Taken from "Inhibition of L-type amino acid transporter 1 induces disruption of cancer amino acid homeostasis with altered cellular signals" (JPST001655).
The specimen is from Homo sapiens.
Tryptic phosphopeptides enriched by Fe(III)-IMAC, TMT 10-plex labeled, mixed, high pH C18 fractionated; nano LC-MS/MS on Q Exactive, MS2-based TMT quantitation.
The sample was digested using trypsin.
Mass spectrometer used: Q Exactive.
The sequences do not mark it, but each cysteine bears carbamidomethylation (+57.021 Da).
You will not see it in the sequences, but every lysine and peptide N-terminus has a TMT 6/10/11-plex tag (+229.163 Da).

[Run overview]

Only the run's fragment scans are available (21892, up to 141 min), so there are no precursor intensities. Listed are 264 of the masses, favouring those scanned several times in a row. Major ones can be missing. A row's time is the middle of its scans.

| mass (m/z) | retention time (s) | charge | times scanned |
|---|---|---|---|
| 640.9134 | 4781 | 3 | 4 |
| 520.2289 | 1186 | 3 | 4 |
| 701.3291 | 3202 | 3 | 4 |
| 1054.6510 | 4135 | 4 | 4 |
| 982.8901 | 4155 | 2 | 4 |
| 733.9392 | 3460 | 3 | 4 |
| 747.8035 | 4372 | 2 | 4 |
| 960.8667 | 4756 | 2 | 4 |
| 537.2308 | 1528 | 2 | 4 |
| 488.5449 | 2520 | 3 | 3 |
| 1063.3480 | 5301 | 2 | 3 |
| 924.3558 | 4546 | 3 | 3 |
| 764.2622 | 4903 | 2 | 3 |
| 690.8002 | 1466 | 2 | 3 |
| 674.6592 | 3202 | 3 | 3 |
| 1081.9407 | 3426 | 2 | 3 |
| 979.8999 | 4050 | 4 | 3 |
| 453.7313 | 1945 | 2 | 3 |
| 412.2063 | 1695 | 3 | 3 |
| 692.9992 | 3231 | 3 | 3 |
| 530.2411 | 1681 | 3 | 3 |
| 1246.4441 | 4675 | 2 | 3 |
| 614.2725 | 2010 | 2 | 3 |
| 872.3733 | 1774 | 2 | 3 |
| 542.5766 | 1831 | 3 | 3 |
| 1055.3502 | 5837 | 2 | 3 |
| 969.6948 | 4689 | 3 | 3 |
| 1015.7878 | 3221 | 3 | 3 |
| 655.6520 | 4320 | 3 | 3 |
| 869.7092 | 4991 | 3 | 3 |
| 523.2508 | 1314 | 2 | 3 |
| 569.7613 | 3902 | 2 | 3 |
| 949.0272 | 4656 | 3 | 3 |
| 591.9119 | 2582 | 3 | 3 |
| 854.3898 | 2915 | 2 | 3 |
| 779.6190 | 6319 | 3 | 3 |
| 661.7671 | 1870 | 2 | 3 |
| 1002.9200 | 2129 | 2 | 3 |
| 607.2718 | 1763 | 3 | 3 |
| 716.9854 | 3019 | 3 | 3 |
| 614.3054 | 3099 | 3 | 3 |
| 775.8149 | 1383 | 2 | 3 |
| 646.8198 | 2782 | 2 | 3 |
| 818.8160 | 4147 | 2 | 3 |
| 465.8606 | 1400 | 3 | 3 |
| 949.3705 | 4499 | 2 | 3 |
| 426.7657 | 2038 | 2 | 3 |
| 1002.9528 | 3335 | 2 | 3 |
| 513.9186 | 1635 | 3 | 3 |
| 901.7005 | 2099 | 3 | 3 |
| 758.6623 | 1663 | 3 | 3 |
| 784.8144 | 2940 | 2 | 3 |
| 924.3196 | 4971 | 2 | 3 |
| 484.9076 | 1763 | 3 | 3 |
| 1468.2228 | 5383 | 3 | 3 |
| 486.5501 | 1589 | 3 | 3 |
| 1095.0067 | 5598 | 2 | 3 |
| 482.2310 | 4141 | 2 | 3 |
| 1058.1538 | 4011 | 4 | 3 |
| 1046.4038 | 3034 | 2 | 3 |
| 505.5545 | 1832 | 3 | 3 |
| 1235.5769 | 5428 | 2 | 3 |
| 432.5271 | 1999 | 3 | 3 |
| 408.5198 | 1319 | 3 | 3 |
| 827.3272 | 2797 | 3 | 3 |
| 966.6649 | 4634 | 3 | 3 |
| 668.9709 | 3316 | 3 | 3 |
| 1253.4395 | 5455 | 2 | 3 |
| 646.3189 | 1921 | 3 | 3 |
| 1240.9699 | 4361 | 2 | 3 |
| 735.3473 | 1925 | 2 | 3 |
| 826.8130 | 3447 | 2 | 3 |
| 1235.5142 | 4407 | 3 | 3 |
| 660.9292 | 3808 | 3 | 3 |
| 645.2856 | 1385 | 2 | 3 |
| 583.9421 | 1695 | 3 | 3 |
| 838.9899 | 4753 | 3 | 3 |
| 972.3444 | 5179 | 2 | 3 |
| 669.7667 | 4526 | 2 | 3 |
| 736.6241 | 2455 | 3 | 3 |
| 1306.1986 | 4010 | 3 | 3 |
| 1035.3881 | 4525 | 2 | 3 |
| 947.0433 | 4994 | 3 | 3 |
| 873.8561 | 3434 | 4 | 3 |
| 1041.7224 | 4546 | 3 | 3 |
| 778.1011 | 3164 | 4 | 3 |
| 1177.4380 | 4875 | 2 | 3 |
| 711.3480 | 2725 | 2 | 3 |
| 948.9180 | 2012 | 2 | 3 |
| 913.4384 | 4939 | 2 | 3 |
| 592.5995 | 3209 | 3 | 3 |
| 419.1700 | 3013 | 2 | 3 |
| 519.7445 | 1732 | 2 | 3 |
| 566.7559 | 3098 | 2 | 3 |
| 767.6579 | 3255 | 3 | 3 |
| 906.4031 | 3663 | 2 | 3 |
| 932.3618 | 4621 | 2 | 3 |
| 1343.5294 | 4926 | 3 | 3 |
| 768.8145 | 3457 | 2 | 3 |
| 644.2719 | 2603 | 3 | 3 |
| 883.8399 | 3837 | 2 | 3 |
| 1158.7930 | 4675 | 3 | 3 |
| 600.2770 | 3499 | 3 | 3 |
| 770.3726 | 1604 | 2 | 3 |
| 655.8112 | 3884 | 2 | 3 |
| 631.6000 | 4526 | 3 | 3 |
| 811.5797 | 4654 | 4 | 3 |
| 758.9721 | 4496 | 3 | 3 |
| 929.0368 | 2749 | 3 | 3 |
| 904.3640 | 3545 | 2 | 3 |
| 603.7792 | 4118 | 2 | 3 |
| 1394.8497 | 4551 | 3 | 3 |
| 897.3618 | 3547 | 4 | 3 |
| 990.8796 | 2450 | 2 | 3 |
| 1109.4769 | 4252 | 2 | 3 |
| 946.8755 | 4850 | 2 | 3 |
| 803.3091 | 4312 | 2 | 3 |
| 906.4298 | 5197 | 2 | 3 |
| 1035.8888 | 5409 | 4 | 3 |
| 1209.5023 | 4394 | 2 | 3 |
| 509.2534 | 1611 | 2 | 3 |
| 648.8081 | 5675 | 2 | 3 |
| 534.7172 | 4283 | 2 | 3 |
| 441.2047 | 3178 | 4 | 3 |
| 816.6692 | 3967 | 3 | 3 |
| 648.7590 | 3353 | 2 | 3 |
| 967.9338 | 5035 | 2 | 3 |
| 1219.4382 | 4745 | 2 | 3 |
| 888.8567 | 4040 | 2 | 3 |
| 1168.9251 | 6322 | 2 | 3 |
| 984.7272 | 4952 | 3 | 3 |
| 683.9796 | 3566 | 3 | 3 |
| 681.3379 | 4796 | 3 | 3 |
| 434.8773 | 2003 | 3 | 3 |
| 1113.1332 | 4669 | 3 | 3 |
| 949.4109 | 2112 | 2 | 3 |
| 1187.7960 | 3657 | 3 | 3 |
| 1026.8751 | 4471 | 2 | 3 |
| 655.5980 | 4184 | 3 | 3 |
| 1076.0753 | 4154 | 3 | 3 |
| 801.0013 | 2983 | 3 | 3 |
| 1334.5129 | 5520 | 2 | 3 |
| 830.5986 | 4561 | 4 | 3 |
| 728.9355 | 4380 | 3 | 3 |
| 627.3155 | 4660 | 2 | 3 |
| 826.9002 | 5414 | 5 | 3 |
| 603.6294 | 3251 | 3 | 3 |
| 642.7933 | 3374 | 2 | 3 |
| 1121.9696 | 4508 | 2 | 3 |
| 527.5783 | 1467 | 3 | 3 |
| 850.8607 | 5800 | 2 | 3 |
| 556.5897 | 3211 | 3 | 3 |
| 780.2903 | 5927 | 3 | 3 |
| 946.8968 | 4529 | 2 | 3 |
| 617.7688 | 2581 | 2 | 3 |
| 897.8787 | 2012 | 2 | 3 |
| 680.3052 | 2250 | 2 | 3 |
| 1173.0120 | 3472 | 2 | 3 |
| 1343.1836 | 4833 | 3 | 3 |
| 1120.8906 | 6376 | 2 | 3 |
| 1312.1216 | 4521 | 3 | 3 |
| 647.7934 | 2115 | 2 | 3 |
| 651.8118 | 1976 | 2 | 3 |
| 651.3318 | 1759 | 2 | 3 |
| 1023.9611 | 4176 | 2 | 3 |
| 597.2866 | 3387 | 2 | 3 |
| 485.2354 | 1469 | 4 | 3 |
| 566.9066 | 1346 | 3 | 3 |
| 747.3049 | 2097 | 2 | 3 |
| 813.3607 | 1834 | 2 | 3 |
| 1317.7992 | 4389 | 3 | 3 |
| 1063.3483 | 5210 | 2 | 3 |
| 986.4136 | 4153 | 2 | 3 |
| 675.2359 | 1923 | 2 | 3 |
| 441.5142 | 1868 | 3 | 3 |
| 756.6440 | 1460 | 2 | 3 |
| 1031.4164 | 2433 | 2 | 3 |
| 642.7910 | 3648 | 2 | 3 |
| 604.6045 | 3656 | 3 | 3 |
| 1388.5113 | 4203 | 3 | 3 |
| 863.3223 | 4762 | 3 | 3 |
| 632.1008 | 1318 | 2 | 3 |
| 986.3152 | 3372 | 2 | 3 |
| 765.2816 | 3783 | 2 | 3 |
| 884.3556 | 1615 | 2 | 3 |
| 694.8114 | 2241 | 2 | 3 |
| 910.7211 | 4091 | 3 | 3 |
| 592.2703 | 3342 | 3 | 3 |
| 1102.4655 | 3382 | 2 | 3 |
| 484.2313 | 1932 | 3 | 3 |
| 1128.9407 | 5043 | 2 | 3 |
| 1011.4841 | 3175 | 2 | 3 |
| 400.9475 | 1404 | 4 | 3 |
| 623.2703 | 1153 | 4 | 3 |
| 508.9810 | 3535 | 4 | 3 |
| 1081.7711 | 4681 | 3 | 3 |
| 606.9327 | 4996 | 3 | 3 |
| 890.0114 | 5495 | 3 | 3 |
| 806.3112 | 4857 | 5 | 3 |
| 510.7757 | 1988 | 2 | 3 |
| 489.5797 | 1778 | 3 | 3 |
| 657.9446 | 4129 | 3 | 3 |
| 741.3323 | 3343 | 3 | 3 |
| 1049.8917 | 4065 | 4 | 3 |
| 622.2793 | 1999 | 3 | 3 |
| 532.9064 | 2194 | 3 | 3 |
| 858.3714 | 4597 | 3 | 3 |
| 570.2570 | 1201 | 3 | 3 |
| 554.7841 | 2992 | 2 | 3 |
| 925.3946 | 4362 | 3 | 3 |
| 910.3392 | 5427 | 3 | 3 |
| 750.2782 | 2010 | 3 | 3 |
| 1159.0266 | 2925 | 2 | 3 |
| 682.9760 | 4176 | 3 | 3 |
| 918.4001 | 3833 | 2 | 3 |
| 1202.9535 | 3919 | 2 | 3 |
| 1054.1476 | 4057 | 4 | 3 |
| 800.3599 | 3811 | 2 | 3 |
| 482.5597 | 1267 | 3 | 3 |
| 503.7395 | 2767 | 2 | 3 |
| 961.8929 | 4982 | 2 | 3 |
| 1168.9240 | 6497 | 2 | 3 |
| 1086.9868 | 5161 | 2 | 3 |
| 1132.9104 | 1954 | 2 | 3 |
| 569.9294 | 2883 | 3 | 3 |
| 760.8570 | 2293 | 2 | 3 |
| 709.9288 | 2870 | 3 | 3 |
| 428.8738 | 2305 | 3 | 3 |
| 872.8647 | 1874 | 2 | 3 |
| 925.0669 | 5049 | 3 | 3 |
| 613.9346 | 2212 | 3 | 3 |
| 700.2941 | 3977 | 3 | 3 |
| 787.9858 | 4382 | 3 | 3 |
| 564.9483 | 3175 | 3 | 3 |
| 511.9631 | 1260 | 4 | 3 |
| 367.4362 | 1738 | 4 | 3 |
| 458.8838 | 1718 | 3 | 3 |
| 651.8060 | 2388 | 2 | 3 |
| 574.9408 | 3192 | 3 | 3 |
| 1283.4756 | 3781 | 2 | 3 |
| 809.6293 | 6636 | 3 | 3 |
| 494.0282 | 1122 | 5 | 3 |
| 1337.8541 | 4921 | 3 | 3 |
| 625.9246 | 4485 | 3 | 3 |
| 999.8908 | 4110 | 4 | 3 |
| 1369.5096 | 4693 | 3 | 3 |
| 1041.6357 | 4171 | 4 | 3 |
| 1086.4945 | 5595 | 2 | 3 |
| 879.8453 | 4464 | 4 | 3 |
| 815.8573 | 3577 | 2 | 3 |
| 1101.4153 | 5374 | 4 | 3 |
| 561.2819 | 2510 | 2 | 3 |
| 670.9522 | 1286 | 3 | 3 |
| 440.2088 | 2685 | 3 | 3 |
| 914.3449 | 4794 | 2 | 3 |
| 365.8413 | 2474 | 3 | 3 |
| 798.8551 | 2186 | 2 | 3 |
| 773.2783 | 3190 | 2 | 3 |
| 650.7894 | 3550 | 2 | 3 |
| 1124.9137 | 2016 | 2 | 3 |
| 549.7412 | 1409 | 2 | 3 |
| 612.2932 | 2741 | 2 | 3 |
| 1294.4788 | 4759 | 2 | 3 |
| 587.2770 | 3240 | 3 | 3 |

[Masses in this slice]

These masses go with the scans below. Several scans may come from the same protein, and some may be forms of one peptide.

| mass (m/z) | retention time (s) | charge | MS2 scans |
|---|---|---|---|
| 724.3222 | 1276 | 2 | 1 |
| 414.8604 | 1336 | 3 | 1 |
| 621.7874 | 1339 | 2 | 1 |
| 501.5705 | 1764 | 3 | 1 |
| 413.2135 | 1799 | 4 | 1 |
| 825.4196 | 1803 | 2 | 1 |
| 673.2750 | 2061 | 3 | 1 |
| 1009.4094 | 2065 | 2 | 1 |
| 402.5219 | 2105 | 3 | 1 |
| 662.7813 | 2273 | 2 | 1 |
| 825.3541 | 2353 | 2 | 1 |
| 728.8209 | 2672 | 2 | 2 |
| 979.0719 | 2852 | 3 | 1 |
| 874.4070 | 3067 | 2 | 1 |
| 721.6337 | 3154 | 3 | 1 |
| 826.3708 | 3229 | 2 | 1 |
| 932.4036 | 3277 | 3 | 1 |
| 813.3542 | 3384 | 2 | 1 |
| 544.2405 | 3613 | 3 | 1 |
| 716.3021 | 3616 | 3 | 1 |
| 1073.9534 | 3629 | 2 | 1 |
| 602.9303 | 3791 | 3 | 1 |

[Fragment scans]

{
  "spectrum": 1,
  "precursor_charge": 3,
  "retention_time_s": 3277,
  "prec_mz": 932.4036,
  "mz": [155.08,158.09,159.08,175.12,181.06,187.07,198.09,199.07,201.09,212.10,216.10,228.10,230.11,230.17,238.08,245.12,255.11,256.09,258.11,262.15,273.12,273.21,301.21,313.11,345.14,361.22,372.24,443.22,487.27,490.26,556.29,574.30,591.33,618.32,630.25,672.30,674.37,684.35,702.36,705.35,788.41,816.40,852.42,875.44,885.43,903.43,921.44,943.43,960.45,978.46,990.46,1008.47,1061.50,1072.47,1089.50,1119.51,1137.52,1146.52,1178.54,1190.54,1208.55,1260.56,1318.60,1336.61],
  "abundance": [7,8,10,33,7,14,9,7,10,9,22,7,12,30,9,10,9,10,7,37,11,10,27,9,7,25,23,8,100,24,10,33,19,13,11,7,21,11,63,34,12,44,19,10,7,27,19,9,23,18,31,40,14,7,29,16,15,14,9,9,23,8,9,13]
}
Proposed peptide: AADSQNSGEGNTGAAESS(+79.97)FSQEVSR
Confidence in the match: very likely, 95%
Protein: Nucleoprotein TPR (TPR, P12270)
Labelled peaks:
- 158.09: y1-17
- 159.08: internal-TG
- 175.12: y1
- 187.07: internal-AD
- 198.09: internal-SQ-18
- 201.09: internal-AE
- 212.10: internal-TGA-18
- 216.10: internal-SQ
- 230.11: internal-TGA
- 230.17: tag ion
- 245.12: y2-17
- 255.11: internal-GNT-18
- 258.11: internal-QE
- 262.15: y2
- 273.12: internal-GNT
- 273.21: a1
- 301.21: b1
- 345.14: internal-SQE
- 361.22: y3
- 372.24: b2
- 487.27: b3
- 490.26: y4
- 556.29: b4-18
- 574.30: b4
- 618.32: y5
- 674.37: a5
- 684.35: b5-18
- 702.36: b5
- 705.35: y6
- 788.41: a6
- 816.40: b6
- 852.42: y7
- 875.44: a7
- 885.43: b7-18
- 903.43: b7
- 921.44: y8-98
- 943.43: b8-17
- 960.45: b8
- 1008.47: y9-98
- 1061.50: a9
- 1072.47: b9-17
- 1089.50: b9
- 1137.52: y10-98
- 1146.52: b10
- 1208.55: y11-98
- 1260.56: b11
- 1336.61: y13-98

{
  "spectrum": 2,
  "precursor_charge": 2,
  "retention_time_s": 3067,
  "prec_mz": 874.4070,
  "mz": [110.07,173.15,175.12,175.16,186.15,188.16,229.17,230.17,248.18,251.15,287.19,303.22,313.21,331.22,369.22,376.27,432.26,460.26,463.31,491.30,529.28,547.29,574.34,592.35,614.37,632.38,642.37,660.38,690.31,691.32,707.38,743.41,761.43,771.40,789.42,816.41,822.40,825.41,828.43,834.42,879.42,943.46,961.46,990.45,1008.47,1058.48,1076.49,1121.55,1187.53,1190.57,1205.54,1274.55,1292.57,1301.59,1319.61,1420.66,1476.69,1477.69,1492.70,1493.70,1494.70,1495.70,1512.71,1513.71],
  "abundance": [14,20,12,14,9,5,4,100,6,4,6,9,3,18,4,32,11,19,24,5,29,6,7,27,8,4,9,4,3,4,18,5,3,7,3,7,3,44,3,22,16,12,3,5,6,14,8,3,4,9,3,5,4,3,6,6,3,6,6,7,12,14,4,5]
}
Proposed peptide: TES(+79.97)LEGDDESK
Confidence in the match: near certain, 99%
Protein: Zinc finger CCCH domain-containing protein 13 (ZC3H13, Q5T200)
Labelled peaks:
- 230.17: tag ion
- 303.22: a1
- 331.22: b1
- 376.27: y1
- 432.26: a2
- 460.26: b2
- 463.31: y2
- 529.28: b3-98
- 574.34: y3-18
- 592.35: y3
- 642.37: b4-98
- 707.38: y4
- 771.40: b5-98
- 822.40: y5
- 825.41: precursor-98(2+)
- 828.43: b6-98
- 879.42: y6
- 943.46: b7-98
- 990.45: y7-18
- 1008.47: y7
- 1058.48: b8-98
- 1121.55: y8
- 1187.53: b9-98
- 1190.57: y9-98
- 1274.55: b10-98
- 1319.61: y10-98

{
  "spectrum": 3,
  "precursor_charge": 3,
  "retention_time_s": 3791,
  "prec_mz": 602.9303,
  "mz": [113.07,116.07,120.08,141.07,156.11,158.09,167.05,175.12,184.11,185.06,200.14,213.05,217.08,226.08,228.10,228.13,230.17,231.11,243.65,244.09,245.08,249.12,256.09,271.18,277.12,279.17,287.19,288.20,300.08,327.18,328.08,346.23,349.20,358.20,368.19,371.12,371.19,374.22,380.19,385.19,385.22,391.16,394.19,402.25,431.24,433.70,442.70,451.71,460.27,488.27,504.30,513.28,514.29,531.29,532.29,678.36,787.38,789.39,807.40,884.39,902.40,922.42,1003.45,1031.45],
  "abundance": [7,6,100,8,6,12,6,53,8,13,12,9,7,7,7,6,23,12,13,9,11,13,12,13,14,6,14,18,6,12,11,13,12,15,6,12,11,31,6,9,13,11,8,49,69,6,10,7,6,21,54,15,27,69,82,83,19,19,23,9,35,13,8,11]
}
Proposed peptide: GSGTAS(+79.97)DDEFENLR
Confidence in the match: near certain, 98%
Protein: E3 ubiquitin-protein ligase HUWE1 (HUWE1, Q7Z6Z7)
Labelled peaks:
- 120.08: immonium F
- 158.09: y1-17
- 175.12: y1
- 200.14: internal-NL-28
- 217.08: internal-DE-28
- 226.08: internal-EN-18
- 228.13: internal-NL
- 230.17: tag ion
- 244.09: internal-EN
- 245.08: internal-DE
- 249.12: internal-EF-28
- 271.18: y2-17
- 277.12: internal-EF
- 287.19: b1
- 288.20: y2
- 346.23: a2
- 374.22: b2
- 385.22: y3-17
- 391.16: internal-FEN
- 402.25: y3
- 431.24: b3
- 504.30: a4
- 513.28: y4-18
- 514.29: b4-18
- 531.29: y4
- 532.29: b4
- 678.36: y5
- 787.38: b7-98
- 789.39: y6-18
- 807.40: y6
- 902.40: b8-98
- 922.42: y7
- 1031.45: b9-98

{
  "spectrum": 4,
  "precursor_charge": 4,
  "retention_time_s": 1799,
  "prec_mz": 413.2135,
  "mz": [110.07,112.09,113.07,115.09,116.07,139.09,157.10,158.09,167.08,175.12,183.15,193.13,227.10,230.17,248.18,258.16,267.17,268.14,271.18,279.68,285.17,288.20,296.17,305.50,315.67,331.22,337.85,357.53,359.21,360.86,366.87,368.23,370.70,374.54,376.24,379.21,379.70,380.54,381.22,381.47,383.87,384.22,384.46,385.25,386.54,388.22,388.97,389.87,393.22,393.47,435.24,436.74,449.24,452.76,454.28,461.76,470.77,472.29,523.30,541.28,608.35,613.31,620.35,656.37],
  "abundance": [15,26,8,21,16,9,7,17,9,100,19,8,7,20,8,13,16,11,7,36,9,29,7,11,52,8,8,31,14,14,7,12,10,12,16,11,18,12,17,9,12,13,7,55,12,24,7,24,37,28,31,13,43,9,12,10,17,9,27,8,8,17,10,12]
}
Proposed peptide: ERDQRPSS(+79.97)PIR
Confidence in the match: toss-up, 50%
Alternative assignments: ERDQRPS(+79.97)SPIR (toss-up, 45%)
The peaks do not settle the modification site.
Protein: Zinc finger CCCH domain-containing protein 13 (ZC3H13, Q5T200)
Labelled peaks under the best match:
- 112.09: immonium R-17
- 158.09: y1-17
- 175.12: y1
- 193.13: y3(2+)
- 230.17: tag ion
- 258.16: b2(2+)
- 271.18: y2-17
- 285.17: internal-QR
- 288.20: y2
- 305.50: b5(3+)
- 315.67: b3(2+)
- 331.22: a1
- 337.85: b6(3+)
- 359.21: b1
- 366.87: b7(3+)
- 368.23: y3-17
- 370.70: b4-18(2+)
- 379.70: b4(2+)
- 385.25: y3
- 449.24: b5-17(2+)
- 454.28: y4-98
- 461.76: y8-98(2+)
- 541.28: b7-17(2+)
- 613.31: b3-17

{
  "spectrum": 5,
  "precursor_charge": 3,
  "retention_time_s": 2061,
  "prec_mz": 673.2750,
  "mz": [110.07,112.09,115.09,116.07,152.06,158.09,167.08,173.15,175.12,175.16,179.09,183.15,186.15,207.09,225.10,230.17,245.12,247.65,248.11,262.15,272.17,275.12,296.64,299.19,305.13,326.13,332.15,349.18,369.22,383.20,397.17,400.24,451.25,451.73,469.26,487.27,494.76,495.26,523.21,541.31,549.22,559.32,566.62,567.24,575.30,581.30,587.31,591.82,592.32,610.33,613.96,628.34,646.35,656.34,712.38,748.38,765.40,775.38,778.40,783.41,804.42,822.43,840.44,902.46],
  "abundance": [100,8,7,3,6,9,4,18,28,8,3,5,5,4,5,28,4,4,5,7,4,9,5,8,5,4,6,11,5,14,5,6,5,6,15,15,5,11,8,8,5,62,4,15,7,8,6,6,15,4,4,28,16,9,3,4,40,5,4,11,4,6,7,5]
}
Proposed peptide: S(+79.97)TS(+79.97)PAGQHHS(+79.97)PISSR
Confidence in the match: very likely, 90%
Alternative assignments: ST(+79.97)S(+79.97)PAGQHHS(+79.97)PISSR (long shot, 5%)
The peaks do not settle the modification site.
Protein: Zinc finger CCCH domain-containing protein 13 (ZC3H13, Q5T200)
Labelled peaks under the best match:
- 110.07: immonium H
- 112.09: immonium R-17
- 158.09: y1-17
- 175.12: y1
- 230.17: tag ion
- 245.12: y2-17
- 262.15: y2
- 275.12: internal-HH
- 332.15: y3-17
- 349.18: y3
- 383.20: y7-98(2+)
- 397.17: b1
- 400.24: b2-98
- 451.73: y8-98(2+)
- 541.31: y5-18
- 559.32: y5
- 567.24: b3-98
- 628.34: y6-98
- 765.40: y7-98
- 902.46: y8-98

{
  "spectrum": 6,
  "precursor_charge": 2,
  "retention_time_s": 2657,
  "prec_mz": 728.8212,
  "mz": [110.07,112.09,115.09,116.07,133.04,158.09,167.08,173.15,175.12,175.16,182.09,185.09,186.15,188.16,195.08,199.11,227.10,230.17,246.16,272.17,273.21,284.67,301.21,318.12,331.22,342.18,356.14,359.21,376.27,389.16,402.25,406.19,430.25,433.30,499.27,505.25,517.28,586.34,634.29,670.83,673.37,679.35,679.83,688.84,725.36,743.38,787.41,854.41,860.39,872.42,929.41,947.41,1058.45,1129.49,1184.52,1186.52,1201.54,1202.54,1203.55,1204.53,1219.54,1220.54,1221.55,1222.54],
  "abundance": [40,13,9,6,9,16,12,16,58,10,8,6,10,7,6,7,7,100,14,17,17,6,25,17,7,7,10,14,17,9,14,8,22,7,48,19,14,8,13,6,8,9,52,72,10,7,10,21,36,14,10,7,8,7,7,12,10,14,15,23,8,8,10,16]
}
Proposed peptide: AES(+79.97)PEEVACR
Confidence in the match: near certain, 99%
Protein: E3 ubiquitin-protein ligase HUWE1 (HUWE1, Q7Z6Z7)
Labelled peaks:
- 112.09: immonium R-17
- 133.04: immonium C(cam)
- 158.09: y1-17
- 175.12: y1
- 230.17: tag ion
- 273.21: a1
- 301.21: b1
- 318.12: y2-17
- 356.14: internal-PEE
- 389.16: y3-17
- 402.25: a2
- 406.19: y3
- 430.25: b2
- 499.27: b3-98
- 505.25: y4
- 634.29: y5
- 679.83: precursor-98(2+)
- 725.36: b5-98
- 854.41: b6-98
- 860.39: y7
- 929.41: y8-98
- 1058.45: y9-98

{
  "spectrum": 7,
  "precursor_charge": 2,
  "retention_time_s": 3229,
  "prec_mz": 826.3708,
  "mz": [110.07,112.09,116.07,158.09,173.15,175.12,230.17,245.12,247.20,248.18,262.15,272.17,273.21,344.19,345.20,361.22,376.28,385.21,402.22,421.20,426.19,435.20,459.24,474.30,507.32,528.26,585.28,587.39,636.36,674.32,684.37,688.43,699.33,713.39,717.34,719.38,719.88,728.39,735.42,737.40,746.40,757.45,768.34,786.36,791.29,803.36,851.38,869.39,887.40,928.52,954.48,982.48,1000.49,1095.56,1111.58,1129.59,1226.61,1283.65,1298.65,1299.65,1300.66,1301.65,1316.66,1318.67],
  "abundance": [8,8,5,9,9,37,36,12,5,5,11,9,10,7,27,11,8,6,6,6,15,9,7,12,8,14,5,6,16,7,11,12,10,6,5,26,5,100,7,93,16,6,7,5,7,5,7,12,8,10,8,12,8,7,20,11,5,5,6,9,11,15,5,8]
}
Proposed peptide: DGGS(+79.97)GNS(+79.97)TIIVSR
Confidence in the match: very likely, 90%
Alternative assignments: DGGS(+79.97)GNST(+79.97)IIVSR (long shot, 10%)
The peaks do not settle the modification site.
Protein: E3 ubiquitin-protein ligase HUWE1 (HUWE1, Q7Z6Z7)
Labelled peaks under the best match:
- 112.09: immonium R-17
- 158.09: y1-17
- 175.12: y1
- 230.17: tag ion
- 245.12: y2-17
- 262.15: y2
- 344.19: y3-17
- 345.20: b1
- 361.22: y3
- 402.22: b2
- 459.24: b3
- 474.30: y4
- 528.26: b4-98
- 585.28: b5-98
- 587.39: y5
- 688.43: y6
- 699.33: b6-98
- 757.45: y7-98
- 928.52: y9-98

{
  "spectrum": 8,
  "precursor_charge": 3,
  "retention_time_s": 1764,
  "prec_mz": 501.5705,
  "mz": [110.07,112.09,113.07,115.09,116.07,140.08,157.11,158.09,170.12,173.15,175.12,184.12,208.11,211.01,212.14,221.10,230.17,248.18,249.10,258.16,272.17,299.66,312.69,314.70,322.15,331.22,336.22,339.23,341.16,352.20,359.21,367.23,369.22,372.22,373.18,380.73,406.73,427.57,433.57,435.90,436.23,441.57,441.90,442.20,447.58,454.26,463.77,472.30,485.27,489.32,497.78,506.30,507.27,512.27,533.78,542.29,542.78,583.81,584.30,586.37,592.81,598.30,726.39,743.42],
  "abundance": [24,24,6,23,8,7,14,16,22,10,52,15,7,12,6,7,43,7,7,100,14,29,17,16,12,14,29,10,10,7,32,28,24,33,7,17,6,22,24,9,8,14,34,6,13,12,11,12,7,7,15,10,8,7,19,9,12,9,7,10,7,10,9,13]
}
Proposed peptide: ELRDS(+79.97)RDM(+15.99)R
Confidence in the match: near certain, 99%
Protein: Zinc finger CCCH domain-containing protein 13 (ZC3H13, Q5T200)
Labelled peaks:
- 112.09: immonium R-17
- 157.11: y1-18
- 158.09: y1-17
- 175.12: y1
- 230.17: tag ion
- 258.16: y2-64
- 314.70: b3(2+)
- 322.15: y2
- 331.22: a1
- 359.21: b1
- 372.22: b4(2+)
- 373.18: y3-64
- 406.73: b5-98(2+)
- 472.30: b2
- 542.29: b7-98(2+)
- 726.39: b4-17
- 743.42: b4

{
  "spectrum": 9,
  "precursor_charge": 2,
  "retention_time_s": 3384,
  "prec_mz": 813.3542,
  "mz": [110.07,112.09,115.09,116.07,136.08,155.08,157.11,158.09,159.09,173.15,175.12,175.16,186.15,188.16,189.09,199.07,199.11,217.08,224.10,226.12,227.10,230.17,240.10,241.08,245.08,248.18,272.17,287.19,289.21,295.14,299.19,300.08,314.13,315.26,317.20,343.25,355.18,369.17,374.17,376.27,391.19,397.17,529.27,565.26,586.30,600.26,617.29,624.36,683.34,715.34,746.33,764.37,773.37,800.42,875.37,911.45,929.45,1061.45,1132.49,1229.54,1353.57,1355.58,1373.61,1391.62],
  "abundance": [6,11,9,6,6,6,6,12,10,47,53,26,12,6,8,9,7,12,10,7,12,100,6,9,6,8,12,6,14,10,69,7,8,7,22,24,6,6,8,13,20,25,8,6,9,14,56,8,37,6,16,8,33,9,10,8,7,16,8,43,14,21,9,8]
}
Proposed peptide: S(+79.97)PASEAACS(+79.97)K
Confidence in the match: very likely, 90%
Alternative assignments: S(+79.97)PAS(+79.97)EAACSK (long shot, 5%)
The peaks do not settle the modification site.
Protein: Reticulon-3 (RTN3, O95197)
Labelled peaks under the best match:
- 230.17: tag ion
- 369.17: a1
- 376.27: y1
- 397.17: b1
- 565.26: b3
- 764.37: precursor-98(2+)
- 1061.45: y7
- 1132.49: y8
- 1229.54: y9

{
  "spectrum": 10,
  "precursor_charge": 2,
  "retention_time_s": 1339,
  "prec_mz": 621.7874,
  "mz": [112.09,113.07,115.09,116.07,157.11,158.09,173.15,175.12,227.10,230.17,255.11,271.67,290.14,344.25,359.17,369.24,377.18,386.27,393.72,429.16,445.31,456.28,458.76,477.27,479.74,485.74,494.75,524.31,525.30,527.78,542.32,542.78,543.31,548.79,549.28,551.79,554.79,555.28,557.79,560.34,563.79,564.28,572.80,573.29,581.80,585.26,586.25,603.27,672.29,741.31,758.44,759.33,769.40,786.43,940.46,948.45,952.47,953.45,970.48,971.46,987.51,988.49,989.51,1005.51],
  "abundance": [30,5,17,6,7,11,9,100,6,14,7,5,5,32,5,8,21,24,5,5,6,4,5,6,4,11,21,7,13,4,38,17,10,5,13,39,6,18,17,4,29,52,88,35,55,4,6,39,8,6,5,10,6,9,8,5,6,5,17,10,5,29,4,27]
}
Proposed peptide: RSS(+79.97)PESDR
Confidence in the match: toss-up, 60%
Alternative assignments: RSSPES(+79.97)DR (long shot, 35%)
The peaks do not settle the modification site.
Protein: Zinc finger CCCH domain-containing protein 13 (ZC3H13, Q5T200)
Labelled peaks under the best match:
- 112.09: immonium R-17
- 157.11: y1-18
- 158.09: y1-17
- 175.12: y1
- 230.17: tag ion
- 290.14: y2
- 359.17: y3-18
- 377.18: y3
- 386.27: b1
- 429.16: internal-PESD
- 445.31: a2
- 456.28: b2-17
- 485.74: b7-98(2+)
- 542.32: b3-98
- 572.80: precursor-98(2+)
- 585.26: y5-18
- 586.25: y5-17
- 603.27: y5
- 672.29: y6-98
- 759.33: y7-98
- 970.48: b7-98

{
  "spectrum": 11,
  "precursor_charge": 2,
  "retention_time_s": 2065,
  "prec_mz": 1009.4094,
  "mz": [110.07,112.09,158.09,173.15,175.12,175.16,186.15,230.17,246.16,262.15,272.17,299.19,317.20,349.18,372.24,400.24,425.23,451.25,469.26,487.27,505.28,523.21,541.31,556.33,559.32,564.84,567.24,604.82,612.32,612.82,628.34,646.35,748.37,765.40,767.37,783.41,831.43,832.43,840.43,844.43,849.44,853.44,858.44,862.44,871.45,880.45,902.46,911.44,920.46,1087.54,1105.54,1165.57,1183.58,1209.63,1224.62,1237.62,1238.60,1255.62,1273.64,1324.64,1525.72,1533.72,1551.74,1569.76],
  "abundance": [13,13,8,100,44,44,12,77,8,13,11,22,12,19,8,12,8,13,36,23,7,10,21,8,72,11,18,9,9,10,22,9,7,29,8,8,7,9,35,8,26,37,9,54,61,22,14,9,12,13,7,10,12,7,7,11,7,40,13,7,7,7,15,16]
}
The same neutral mass as scan 5, at another charge and at about the same time. A modification may sit on another residue here, which would move the fragments between the two sites. Shared peaks include scan 5's y1, y2, y3 and y5.
Proposed peptide: ST(+79.97)S(+79.97)PAGQHHS(+79.97)PISSR
Confidence in the match: toss-up, 60%
Alternative assignments: S(+79.97)TS(+79.97)PAGQHHS(+79.97)PISSR (long shot, 15%); something else (long shot, 25%)
The peaks do not settle the modification site.
Protein: Zinc finger CCCH domain-containing protein 13 (ZC3H13, Q5T200), if the peptide is right
Labelled peaks under the best match:
- 110.07: immonium H
- 112.09: immonium R-17
- 158.09: y1-17
- 175.12: y1
- 230.17: tag ion
- 262.15: y2
- 317.20: b1
- 349.18: y3
- 400.24: b2-98
- 541.31: y5-18
- 559.32: y5
- 567.24: b3-98
- 628.34: y6-98
- 765.40: y7-98
- 902.46: y8-98
- 1087.54: y10-98
- 1255.62: y12-98

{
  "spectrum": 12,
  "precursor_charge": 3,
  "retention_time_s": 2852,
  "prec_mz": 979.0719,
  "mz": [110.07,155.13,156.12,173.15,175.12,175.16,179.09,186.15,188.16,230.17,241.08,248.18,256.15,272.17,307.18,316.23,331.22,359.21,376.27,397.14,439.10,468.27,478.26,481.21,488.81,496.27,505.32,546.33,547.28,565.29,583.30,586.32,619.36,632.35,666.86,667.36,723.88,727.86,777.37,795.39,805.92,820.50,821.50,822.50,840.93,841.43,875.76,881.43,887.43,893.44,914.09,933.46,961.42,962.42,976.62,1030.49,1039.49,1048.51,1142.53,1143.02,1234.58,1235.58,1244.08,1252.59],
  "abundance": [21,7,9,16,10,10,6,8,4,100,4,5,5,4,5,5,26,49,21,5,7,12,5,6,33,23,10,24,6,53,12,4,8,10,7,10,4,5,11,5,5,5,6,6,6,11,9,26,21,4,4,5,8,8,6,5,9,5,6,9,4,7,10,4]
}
Proposed peptide: EHSPDS(+79.97)DAY(+79.97)NS(+79.97)GDDKNEK
Confidence in the match: likely, 70%
Alternative assignments: EHS(+79.97)PDS(+79.97)DAYNS(+79.97)GDDKNEK (long shot, 20%)
The peaks do not settle the modification site.
Protein: Zinc finger CCCH domain-containing protein 13 (ZC3H13, Q5T200)
Labelled peaks under the best match:
- 110.07: immonium H
- 230.17: tag ion
- 331.22: a1
- 359.21: b1
- 376.27: y1
- 468.27: a2
- 478.26: b2-18
- 488.81: y4(2+)
- 496.27: b2
- 505.32: y2
- 546.33: y5(2+)
- 565.29: b3-18
- 583.30: b3
- 619.36: y3
- 632.35: y7(2+)
- 666.86: y8-98(2+)
- 667.36: y8-98(2+) M+1
- 723.88: y9-98(2+)
- 777.37: b5-18
- 795.39: b5
- 976.62: y4

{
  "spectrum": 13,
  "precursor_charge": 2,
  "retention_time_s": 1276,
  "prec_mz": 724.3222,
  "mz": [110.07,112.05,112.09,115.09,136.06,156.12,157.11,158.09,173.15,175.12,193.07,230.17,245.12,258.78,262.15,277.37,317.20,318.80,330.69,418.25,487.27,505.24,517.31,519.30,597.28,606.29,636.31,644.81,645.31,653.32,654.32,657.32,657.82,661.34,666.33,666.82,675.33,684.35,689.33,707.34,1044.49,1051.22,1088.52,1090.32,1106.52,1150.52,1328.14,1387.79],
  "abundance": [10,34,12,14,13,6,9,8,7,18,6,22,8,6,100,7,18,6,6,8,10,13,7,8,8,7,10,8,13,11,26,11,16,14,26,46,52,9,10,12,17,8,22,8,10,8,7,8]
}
Proposed peptide: STSS(+79.97)DRQDSR
Confidence in the match: toss-up, 60%
Alternative assignments: STS(+79.97)SDRQDSR (long shot, 35%)
The peaks do not settle the modification site.
Protein: Zinc finger CCCH domain-containing protein 13 (ZC3H13, Q5T200)
Labelled peaks under the best match:
- 112.09: immonium R-17
- 157.11: y1-18
- 158.09: y1-17
- 175.12: y1
- 230.17: tag ion
- 245.12: y2-17
- 262.15: y2
- 317.20: b1
- 418.25: b2
- 487.27: b3-18
- 505.24: y4
- 661.34: y5
- 675.33: precursor-98(2+)
- 689.33: b5-98
- 1088.52: b8-98

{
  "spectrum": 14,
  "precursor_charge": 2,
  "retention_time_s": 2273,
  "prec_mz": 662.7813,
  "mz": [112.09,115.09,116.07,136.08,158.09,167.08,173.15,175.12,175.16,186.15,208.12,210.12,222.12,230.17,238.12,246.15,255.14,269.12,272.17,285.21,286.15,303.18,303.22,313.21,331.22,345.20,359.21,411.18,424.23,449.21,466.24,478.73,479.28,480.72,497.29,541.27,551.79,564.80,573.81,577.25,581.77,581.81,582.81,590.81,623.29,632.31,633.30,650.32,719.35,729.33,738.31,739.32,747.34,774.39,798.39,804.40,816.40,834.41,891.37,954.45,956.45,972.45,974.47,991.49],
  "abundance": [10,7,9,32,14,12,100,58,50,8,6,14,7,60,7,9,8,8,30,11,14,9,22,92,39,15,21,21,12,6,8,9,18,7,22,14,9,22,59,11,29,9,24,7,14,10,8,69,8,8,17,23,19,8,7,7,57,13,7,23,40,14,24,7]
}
Proposed peptide: T(+79.97)PS(+79.97)PSYQR
Confidence in the match: near certain, 98%
Protein: Zinc finger CCCH domain-containing protein 13 (ZC3H13, Q5T200)
Labelled peaks:
- 112.09: immonium R-17
- 136.08: immonium Y
- 158.09: y1-17
- 175.12: y1
- 230.17: tag ion
- 286.15: y2-17
- 303.18: y2
- 411.18: b1
- 449.21: y3-17
- 466.24: y3
- 577.25: b3-98
- 632.31: y5-18
- 633.30: y5-17
- 650.32: y5
- 719.35: y6-98
- 816.40: y7-98

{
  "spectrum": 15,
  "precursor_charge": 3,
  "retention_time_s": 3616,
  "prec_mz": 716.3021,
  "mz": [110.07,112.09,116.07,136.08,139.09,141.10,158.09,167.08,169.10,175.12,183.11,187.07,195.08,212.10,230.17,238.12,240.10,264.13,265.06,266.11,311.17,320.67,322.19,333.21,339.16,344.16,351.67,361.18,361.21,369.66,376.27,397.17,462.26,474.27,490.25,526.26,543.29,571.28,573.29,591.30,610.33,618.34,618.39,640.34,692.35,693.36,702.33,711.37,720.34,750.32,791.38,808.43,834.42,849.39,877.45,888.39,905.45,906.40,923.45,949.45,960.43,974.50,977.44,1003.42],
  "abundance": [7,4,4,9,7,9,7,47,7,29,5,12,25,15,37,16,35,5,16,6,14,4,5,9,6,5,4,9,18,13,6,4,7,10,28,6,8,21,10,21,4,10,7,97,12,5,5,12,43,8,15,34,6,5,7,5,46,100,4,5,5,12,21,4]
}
Proposed peptide: METEADAPS(+79.97)PAPS(+79.97)LGER
Confidence in the match: near certain, 99%
Protein: Chromodomain-helicase-DNA-binding protein 3 (CHD3, Q12873)
Labelled peaks:
- 112.09: immonium R-17
- 141.10: internal-AP-28
- 158.09: y1-17
- 169.10: internal-AP
- 175.12: y1
- 187.07: internal-AD
- 230.17: tag ion
- 265.06: internal-PS(+79.97)
- 320.67: y6-98(2+)
- 333.21: a1
- 344.16: y3-17
- 361.18: y3
- 361.21: b1
- 369.66: y6(2+)
- 462.26: a2
- 474.27: y4
- 490.25: b2
- 543.29: y5-98
- 573.29: b3-18
- 591.30: b3
- 640.34: y6-98
- 692.35: a4
- 702.33: b4-18
- 711.37: y7-98
- 720.34: b4
- 791.38: b5
- 808.43: y8-98
- 888.39: b6-18
- 906.40: b6
- 949.45: a7
- 977.44: b7

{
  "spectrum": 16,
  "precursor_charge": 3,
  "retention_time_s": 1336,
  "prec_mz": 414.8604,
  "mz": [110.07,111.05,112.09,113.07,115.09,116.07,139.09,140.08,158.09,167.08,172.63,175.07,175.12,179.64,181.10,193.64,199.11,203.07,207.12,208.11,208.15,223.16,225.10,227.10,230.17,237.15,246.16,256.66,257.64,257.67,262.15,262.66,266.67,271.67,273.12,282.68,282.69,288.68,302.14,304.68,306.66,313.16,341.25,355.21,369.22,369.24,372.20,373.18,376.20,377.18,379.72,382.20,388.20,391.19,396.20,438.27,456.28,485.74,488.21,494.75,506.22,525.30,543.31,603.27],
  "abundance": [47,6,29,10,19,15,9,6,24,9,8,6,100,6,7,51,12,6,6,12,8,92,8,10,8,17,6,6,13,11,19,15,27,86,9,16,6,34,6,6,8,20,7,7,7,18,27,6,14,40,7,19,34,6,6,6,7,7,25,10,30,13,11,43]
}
Proposed peptide: RSS(+79.97)PESDR
Confidence in the match: near certain, 98%
Protein: Zinc finger CCCH domain-containing protein 13 (ZC3H13, Q5T200)
Labelled peaks:
- 112.09: immonium R-17
- 158.09: y1-17
- 175.12: y1
- 193.64: b1(2+)
- 230.17: tag ion
- 237.15: b2(2+)
- 271.67: b3-98(2+)
- 273.12: y2-17
- 302.14: y5(2+)
- 377.18: y3
- 382.20: precursor-98(3+)
- 456.28: b2-17
- 485.74: b7-98(2+)
- 488.21: y4-18
- 506.22: y4
- 603.27: y5

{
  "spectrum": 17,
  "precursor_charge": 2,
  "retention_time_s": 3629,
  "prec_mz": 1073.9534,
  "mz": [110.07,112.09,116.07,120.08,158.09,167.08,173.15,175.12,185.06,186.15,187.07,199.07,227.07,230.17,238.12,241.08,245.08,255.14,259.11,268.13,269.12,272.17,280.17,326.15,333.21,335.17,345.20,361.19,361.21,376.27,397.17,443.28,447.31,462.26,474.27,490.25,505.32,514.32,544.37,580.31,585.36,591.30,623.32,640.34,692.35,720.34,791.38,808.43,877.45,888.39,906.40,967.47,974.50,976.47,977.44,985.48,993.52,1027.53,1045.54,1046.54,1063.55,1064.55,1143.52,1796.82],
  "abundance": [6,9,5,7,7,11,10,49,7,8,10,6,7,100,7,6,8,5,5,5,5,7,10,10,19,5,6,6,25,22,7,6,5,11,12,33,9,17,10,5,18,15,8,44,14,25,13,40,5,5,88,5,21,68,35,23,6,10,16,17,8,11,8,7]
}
The same neutral mass as scan 15, in a different charge state and at about the same time. Shared peaks include that scan's b3, b4, b5, b6, b7, y1, y3 and y4.
Proposed peptide: METEADAPS(+79.97)PAPS(+79.97)LGER
Confidence in the match: near certain, 99%
Protein: Chromodomain-helicase-DNA-binding protein 3 (CHD3, Q12873)
Labelled peaks:
- 112.09: immonium R-17
- 158.09: y1-17
- 175.12: y1
- 187.07: internal-AD
- 230.17: tag ion
- 333.21: a1
- 361.19: y3
- 361.21: b1
- 462.26: a2
- 474.27: y4
- 490.25: b2
- 591.30: b3
- 640.34: y6-98
- 692.35: a4
- 720.34: b4
- 791.38: b5
- 808.43: y8-98
- 888.39: b6-18
- 906.40: b6
- 977.44: b7
- 1143.52: b9-98

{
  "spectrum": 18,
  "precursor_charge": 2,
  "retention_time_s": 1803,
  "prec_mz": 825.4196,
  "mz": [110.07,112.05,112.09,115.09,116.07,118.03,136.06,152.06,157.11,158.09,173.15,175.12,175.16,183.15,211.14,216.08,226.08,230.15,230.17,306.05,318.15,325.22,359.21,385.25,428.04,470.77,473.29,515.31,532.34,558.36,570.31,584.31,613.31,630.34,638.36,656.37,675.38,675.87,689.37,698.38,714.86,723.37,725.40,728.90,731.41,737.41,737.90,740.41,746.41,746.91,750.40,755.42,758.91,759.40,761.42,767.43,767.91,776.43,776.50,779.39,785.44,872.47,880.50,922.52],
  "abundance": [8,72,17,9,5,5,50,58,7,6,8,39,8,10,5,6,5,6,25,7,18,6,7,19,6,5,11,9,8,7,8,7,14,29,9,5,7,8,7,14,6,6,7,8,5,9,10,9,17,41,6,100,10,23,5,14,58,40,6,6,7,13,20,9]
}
Proposed peptide: ERDQRPSS(+79.97)PIR
Confidence in the match: very likely, 85%
Alternative assignments: ERDQRPS(+79.97)SPIR (long shot, 10%)
The peaks do not settle the modification site.
Protein: Zinc finger CCCH domain-containing protein 13 (ZC3H13, Q5T200)
Labelled peaks under the best match:
- 112.09: immonium R-17
- 157.11: y1-18
- 158.09: y1-17
- 175.12: y1
- 230.17: tag ion
- 359.21: b1
- 385.25: y3
- 515.31: b2
- 584.31: b8-98(2+)
- 613.31: b3-17
- 630.34: b3
- 638.36: y6-98
- 689.37: b10-98(2+)
- 776.43: precursor-98(2+)
- 922.52: y8-98

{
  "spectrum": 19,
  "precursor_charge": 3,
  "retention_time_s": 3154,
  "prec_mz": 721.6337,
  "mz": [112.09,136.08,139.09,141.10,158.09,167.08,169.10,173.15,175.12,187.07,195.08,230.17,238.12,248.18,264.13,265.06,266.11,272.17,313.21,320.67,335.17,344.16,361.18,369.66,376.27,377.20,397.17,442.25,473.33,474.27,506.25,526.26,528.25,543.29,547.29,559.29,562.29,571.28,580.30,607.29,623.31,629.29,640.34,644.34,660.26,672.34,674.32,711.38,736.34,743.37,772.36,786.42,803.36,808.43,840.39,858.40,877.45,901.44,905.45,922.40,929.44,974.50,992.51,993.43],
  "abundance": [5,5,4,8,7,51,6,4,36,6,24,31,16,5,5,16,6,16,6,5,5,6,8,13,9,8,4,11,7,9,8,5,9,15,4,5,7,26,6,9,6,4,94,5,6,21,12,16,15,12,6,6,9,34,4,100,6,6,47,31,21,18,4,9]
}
Relative to scan 17, this peptide measures about 15.99 Da heavier. Recurring here: scan 17's y1, y3 and y4. Moved by the same mass: that scan's b1 to 377.20, b2 to 506.25, b3 to 607.29, b4 to 736.34, b6 to 922.40.
Proposed peptide: M(+15.99)ETEADAPS(+79.97)PAPS(+79.97)LGER
Confidence in the match: near certain, 99%
Protein: Chromodomain-helicase-DNA-binding protein 3 (CHD3, Q12873)
Labelled peaks:
- 112.09: immonium R-17
- 158.09: y1-17
- 175.12: y1
- 230.17: tag ion
- 320.67: y6-98(2+)
- 344.16: y3-17
- 361.18: y3
- 369.66: y6(2+)
- 377.20: b1
- 442.25: b2-64
- 474.27: y4
- 506.25: b2
- 543.29: y5-98
- 607.29: b3
- 640.34: y6-98
- 672.34: b4-64
- 711.38: y7-98
- 736.34: b4
- 743.37: b5-64
- 808.43: y8-98
- 858.40: b6-64
- 922.40: b6
- 929.44: b7-64
- 993.43: b7

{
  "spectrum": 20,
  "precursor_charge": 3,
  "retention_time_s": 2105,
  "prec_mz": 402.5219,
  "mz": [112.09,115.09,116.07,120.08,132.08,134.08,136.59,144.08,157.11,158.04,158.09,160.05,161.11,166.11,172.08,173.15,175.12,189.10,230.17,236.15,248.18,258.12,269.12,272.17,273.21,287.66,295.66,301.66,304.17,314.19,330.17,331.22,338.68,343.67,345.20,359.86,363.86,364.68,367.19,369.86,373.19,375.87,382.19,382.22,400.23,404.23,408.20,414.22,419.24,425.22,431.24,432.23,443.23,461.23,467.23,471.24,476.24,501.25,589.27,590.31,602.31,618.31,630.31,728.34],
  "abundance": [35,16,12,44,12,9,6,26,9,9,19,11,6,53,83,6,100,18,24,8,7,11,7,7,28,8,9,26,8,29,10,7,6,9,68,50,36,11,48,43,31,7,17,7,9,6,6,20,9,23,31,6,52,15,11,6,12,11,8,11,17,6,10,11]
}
Proposed peptide: DSS(+79.97)FERR
Confidence in the match: very likely, 95%
Protein: Zinc finger CCCH domain-containing protein 13 (ZC3H13, Q5T200)
Labelled peaks:
- 112.09: immonium R-17
- 120.08: immonium F
- 157.11: y1-18
- 158.09: y1-17
- 166.11: y2(2+)
- 175.12: y1
- 230.17: tag ion
- 295.66: y4-17(2+)
- 304.17: y4(2+)
- 314.19: y2-17
- 331.22: y2
- 338.68: y5-98(2+)
- 345.20: b1
- 369.86: precursor-98(3+)
- 382.19: y6-98(2+)
- 404.23: a2
- 414.22: b2-18
- 432.23: b2
- 443.23: y3-17
- 467.23: b6-98(2+)
- 501.25: b3-98
- 590.31: y4-17

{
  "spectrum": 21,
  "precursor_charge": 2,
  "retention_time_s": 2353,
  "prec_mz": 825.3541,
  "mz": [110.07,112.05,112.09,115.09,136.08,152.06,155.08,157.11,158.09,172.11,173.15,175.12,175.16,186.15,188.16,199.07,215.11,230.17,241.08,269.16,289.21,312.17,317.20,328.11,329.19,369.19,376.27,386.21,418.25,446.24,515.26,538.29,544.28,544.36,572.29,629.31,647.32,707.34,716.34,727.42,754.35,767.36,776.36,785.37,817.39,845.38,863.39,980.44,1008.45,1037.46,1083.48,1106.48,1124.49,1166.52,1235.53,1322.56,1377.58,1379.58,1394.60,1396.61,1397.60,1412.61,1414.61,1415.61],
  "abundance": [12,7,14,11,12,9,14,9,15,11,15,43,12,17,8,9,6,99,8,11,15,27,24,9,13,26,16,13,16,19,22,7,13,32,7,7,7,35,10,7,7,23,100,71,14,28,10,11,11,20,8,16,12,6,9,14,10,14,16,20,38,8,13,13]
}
Proposed peptide: SES(+79.97)GGSEYGTGPGR
Confidence in the match: near certain, 99%
Protein: Chromodomain-helicase-DNA-binding protein 3 (CHD3, Q12873)
Labelled peaks:
- 112.09: immonium R-17
- 136.08: immonium Y
- 155.08: internal-GP
- 157.11: y1-18
- 158.09: y1-17
- 175.12: y1
- 215.11: y2-17
- 230.17: tag ion
- 289.21: a1
- 312.17: y3-17
- 317.20: b1
- 329.19: y3
- 369.19: y4-17
- 386.21: y4
- 418.25: a2
- 446.24: b2
- 515.26: b3-98
- 544.28: y6
- 572.29: b4-98
- 629.31: b5-98
- 707.34: y7
- 716.34: b6-98
- 776.36: precursor-98(2+)
- 845.38: b7-98
- 980.44: y10
- 1008.45: b8-98
- 1037.46: y11
- 1106.48: y12-98
- 1166.52: b10-98
- 1235.53: y13-98

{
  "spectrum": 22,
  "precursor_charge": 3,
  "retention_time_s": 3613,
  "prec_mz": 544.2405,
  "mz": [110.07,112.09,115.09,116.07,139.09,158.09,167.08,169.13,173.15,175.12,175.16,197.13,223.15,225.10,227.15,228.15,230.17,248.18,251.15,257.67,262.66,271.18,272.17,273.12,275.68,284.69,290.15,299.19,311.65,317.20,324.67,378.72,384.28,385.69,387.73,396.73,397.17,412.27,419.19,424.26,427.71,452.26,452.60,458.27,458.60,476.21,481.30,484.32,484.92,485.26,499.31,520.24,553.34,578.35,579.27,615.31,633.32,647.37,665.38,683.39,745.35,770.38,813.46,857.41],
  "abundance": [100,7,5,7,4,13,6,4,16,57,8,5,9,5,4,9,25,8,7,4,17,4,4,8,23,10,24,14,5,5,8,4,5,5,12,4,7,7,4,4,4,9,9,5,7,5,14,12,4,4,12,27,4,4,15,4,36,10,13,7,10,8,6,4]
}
Proposed peptide: S(+79.97)LS(+79.97)PSHLTEDR
Confidence in the match: very likely, 85%
Alternative assignments: S(+79.97)LSPS(+79.97)HLTEDR (long shot, 10%)
The peaks do not settle the modification site.
Protein: Zinc finger CCCH domain-containing protein 13 (ZC3H13, Q5T200)
Labelled peaks under the best match:
- 110.07: immonium H
- 112.09: immonium R-17
- 158.09: y1-17
- 175.12: y1
- 223.15: internal-HL-28
- 225.10: internal-SH
- 230.17: tag ion
- 251.15: internal-HL
- 273.12: y2-17
- 290.15: y2
- 385.69: y6(2+)
- 397.17: b1
- 412.27: b2-98
- 419.19: y3
- 520.24: y4
- 579.27: b3-98
- 615.31: y5-18
- 633.32: y5
- 770.38: y6
- 857.41: y7

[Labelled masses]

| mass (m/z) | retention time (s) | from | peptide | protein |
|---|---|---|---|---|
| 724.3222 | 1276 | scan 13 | STSS(+79.97)DRQDSR (site uncertain) | ZC3H13 |
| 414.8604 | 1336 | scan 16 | RSS(+79.97)PESDR | ZC3H13 |
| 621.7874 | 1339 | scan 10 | RSS(+79.97)PESDR (site uncertain) | ZC3H13 |
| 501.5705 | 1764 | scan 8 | ELRDS(+79.97)RDM(+15.99)R | ZC3H13 |
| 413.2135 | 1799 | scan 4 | ERDQRPSS(+79.97)PIR (site uncertain) | ZC3H13 |
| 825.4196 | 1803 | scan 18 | ERDQRPSS(+79.97)PIR (site uncertain) | ZC3H13 |
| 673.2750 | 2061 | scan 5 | S(+79.97)TS(+79.97)PAGQHHS(+79.97)PISSR (site uncertain) | ZC3H13 |
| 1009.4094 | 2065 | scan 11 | ST(+79.97)S(+79.97)PAGQHHS(+79.97)PISSR (uncertain) | ZC3H13, if the peptide is right |
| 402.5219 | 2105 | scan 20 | DSS(+79.97)FERR | ZC3H13 |
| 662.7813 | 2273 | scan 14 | T(+79.97)PS(+79.97)PSYQR | ZC3H13 |
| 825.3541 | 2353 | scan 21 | SES(+79.97)GGSEYGTGPGR | CHD3 |
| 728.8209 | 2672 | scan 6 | AES(+79.97)PEEVACR | HUWE1 |
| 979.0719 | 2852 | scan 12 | EHSPDS(+79.97)DAY(+79.97)NS(+79.97)GDDKNEK (site uncertain) | ZC3H13 |
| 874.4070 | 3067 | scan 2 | TES(+79.97)LEGDDESK | ZC3H13 |
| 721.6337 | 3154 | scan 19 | M(+15.99)ETEADAPS(+79.97)PAPS(+79.97)LGER | CHD3 |
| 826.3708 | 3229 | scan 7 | DGGS(+79.97)GNS(+79.97)TIIVSR (site uncertain) | HUWE1 |
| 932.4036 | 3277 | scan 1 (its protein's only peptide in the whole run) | AADSQNSGEGNTGAAESS(+79.97)FSQEVSR | TPR (rests on one peptide) |
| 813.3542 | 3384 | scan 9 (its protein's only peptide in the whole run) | S(+79.97)PASEAACS(+79.97)K (site uncertain) | RTN3 (rests on one peptide) |
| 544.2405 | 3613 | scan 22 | S(+79.97)LS(+79.97)PSHLTEDR (site uncertain) | ZC3H13 |
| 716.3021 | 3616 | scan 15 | METEADAPS(+79.97)PAPS(+79.97)LGER | CHD3 |
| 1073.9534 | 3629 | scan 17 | METEADAPS(+79.97)PAPS(+79.97)LGER | CHD3 |
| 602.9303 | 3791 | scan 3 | GSGTAS(+79.97)DDEFENLR | HUWE1 |

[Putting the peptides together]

- Scans 2, 4, 5, 8, 10, 12, 13, 14, 16, 18, 20 and 22: 10 peptides of Zinc finger CCCH domain-containing protein 13 (ZC3H13, Q5T200). These scans cover residues 316-330, 354-361, 469-477, 619-625, 636-646, 843-860, 875-885, 1262-1271, 1277-1284 and 1436-1446 of its 1668 residues. Scan 11 may belong here too.
- Scans 3, 6 and 7: 3 peptides of E3 ubiquitin-protein ligase HUWE1 (HUWE1, Q7Z6Z7). These scans cover residues 1393-1402, 1902-1915 and 2359-2371 of its 4374 residues.
- Scans 15, 17, 19 and 21: 2 peptides of Chromodomain-helicase-DNA-binding protein 3 (CHD3, Q12873). These scans cover residues 88-101 and 1593-1609 of its 2000 residues.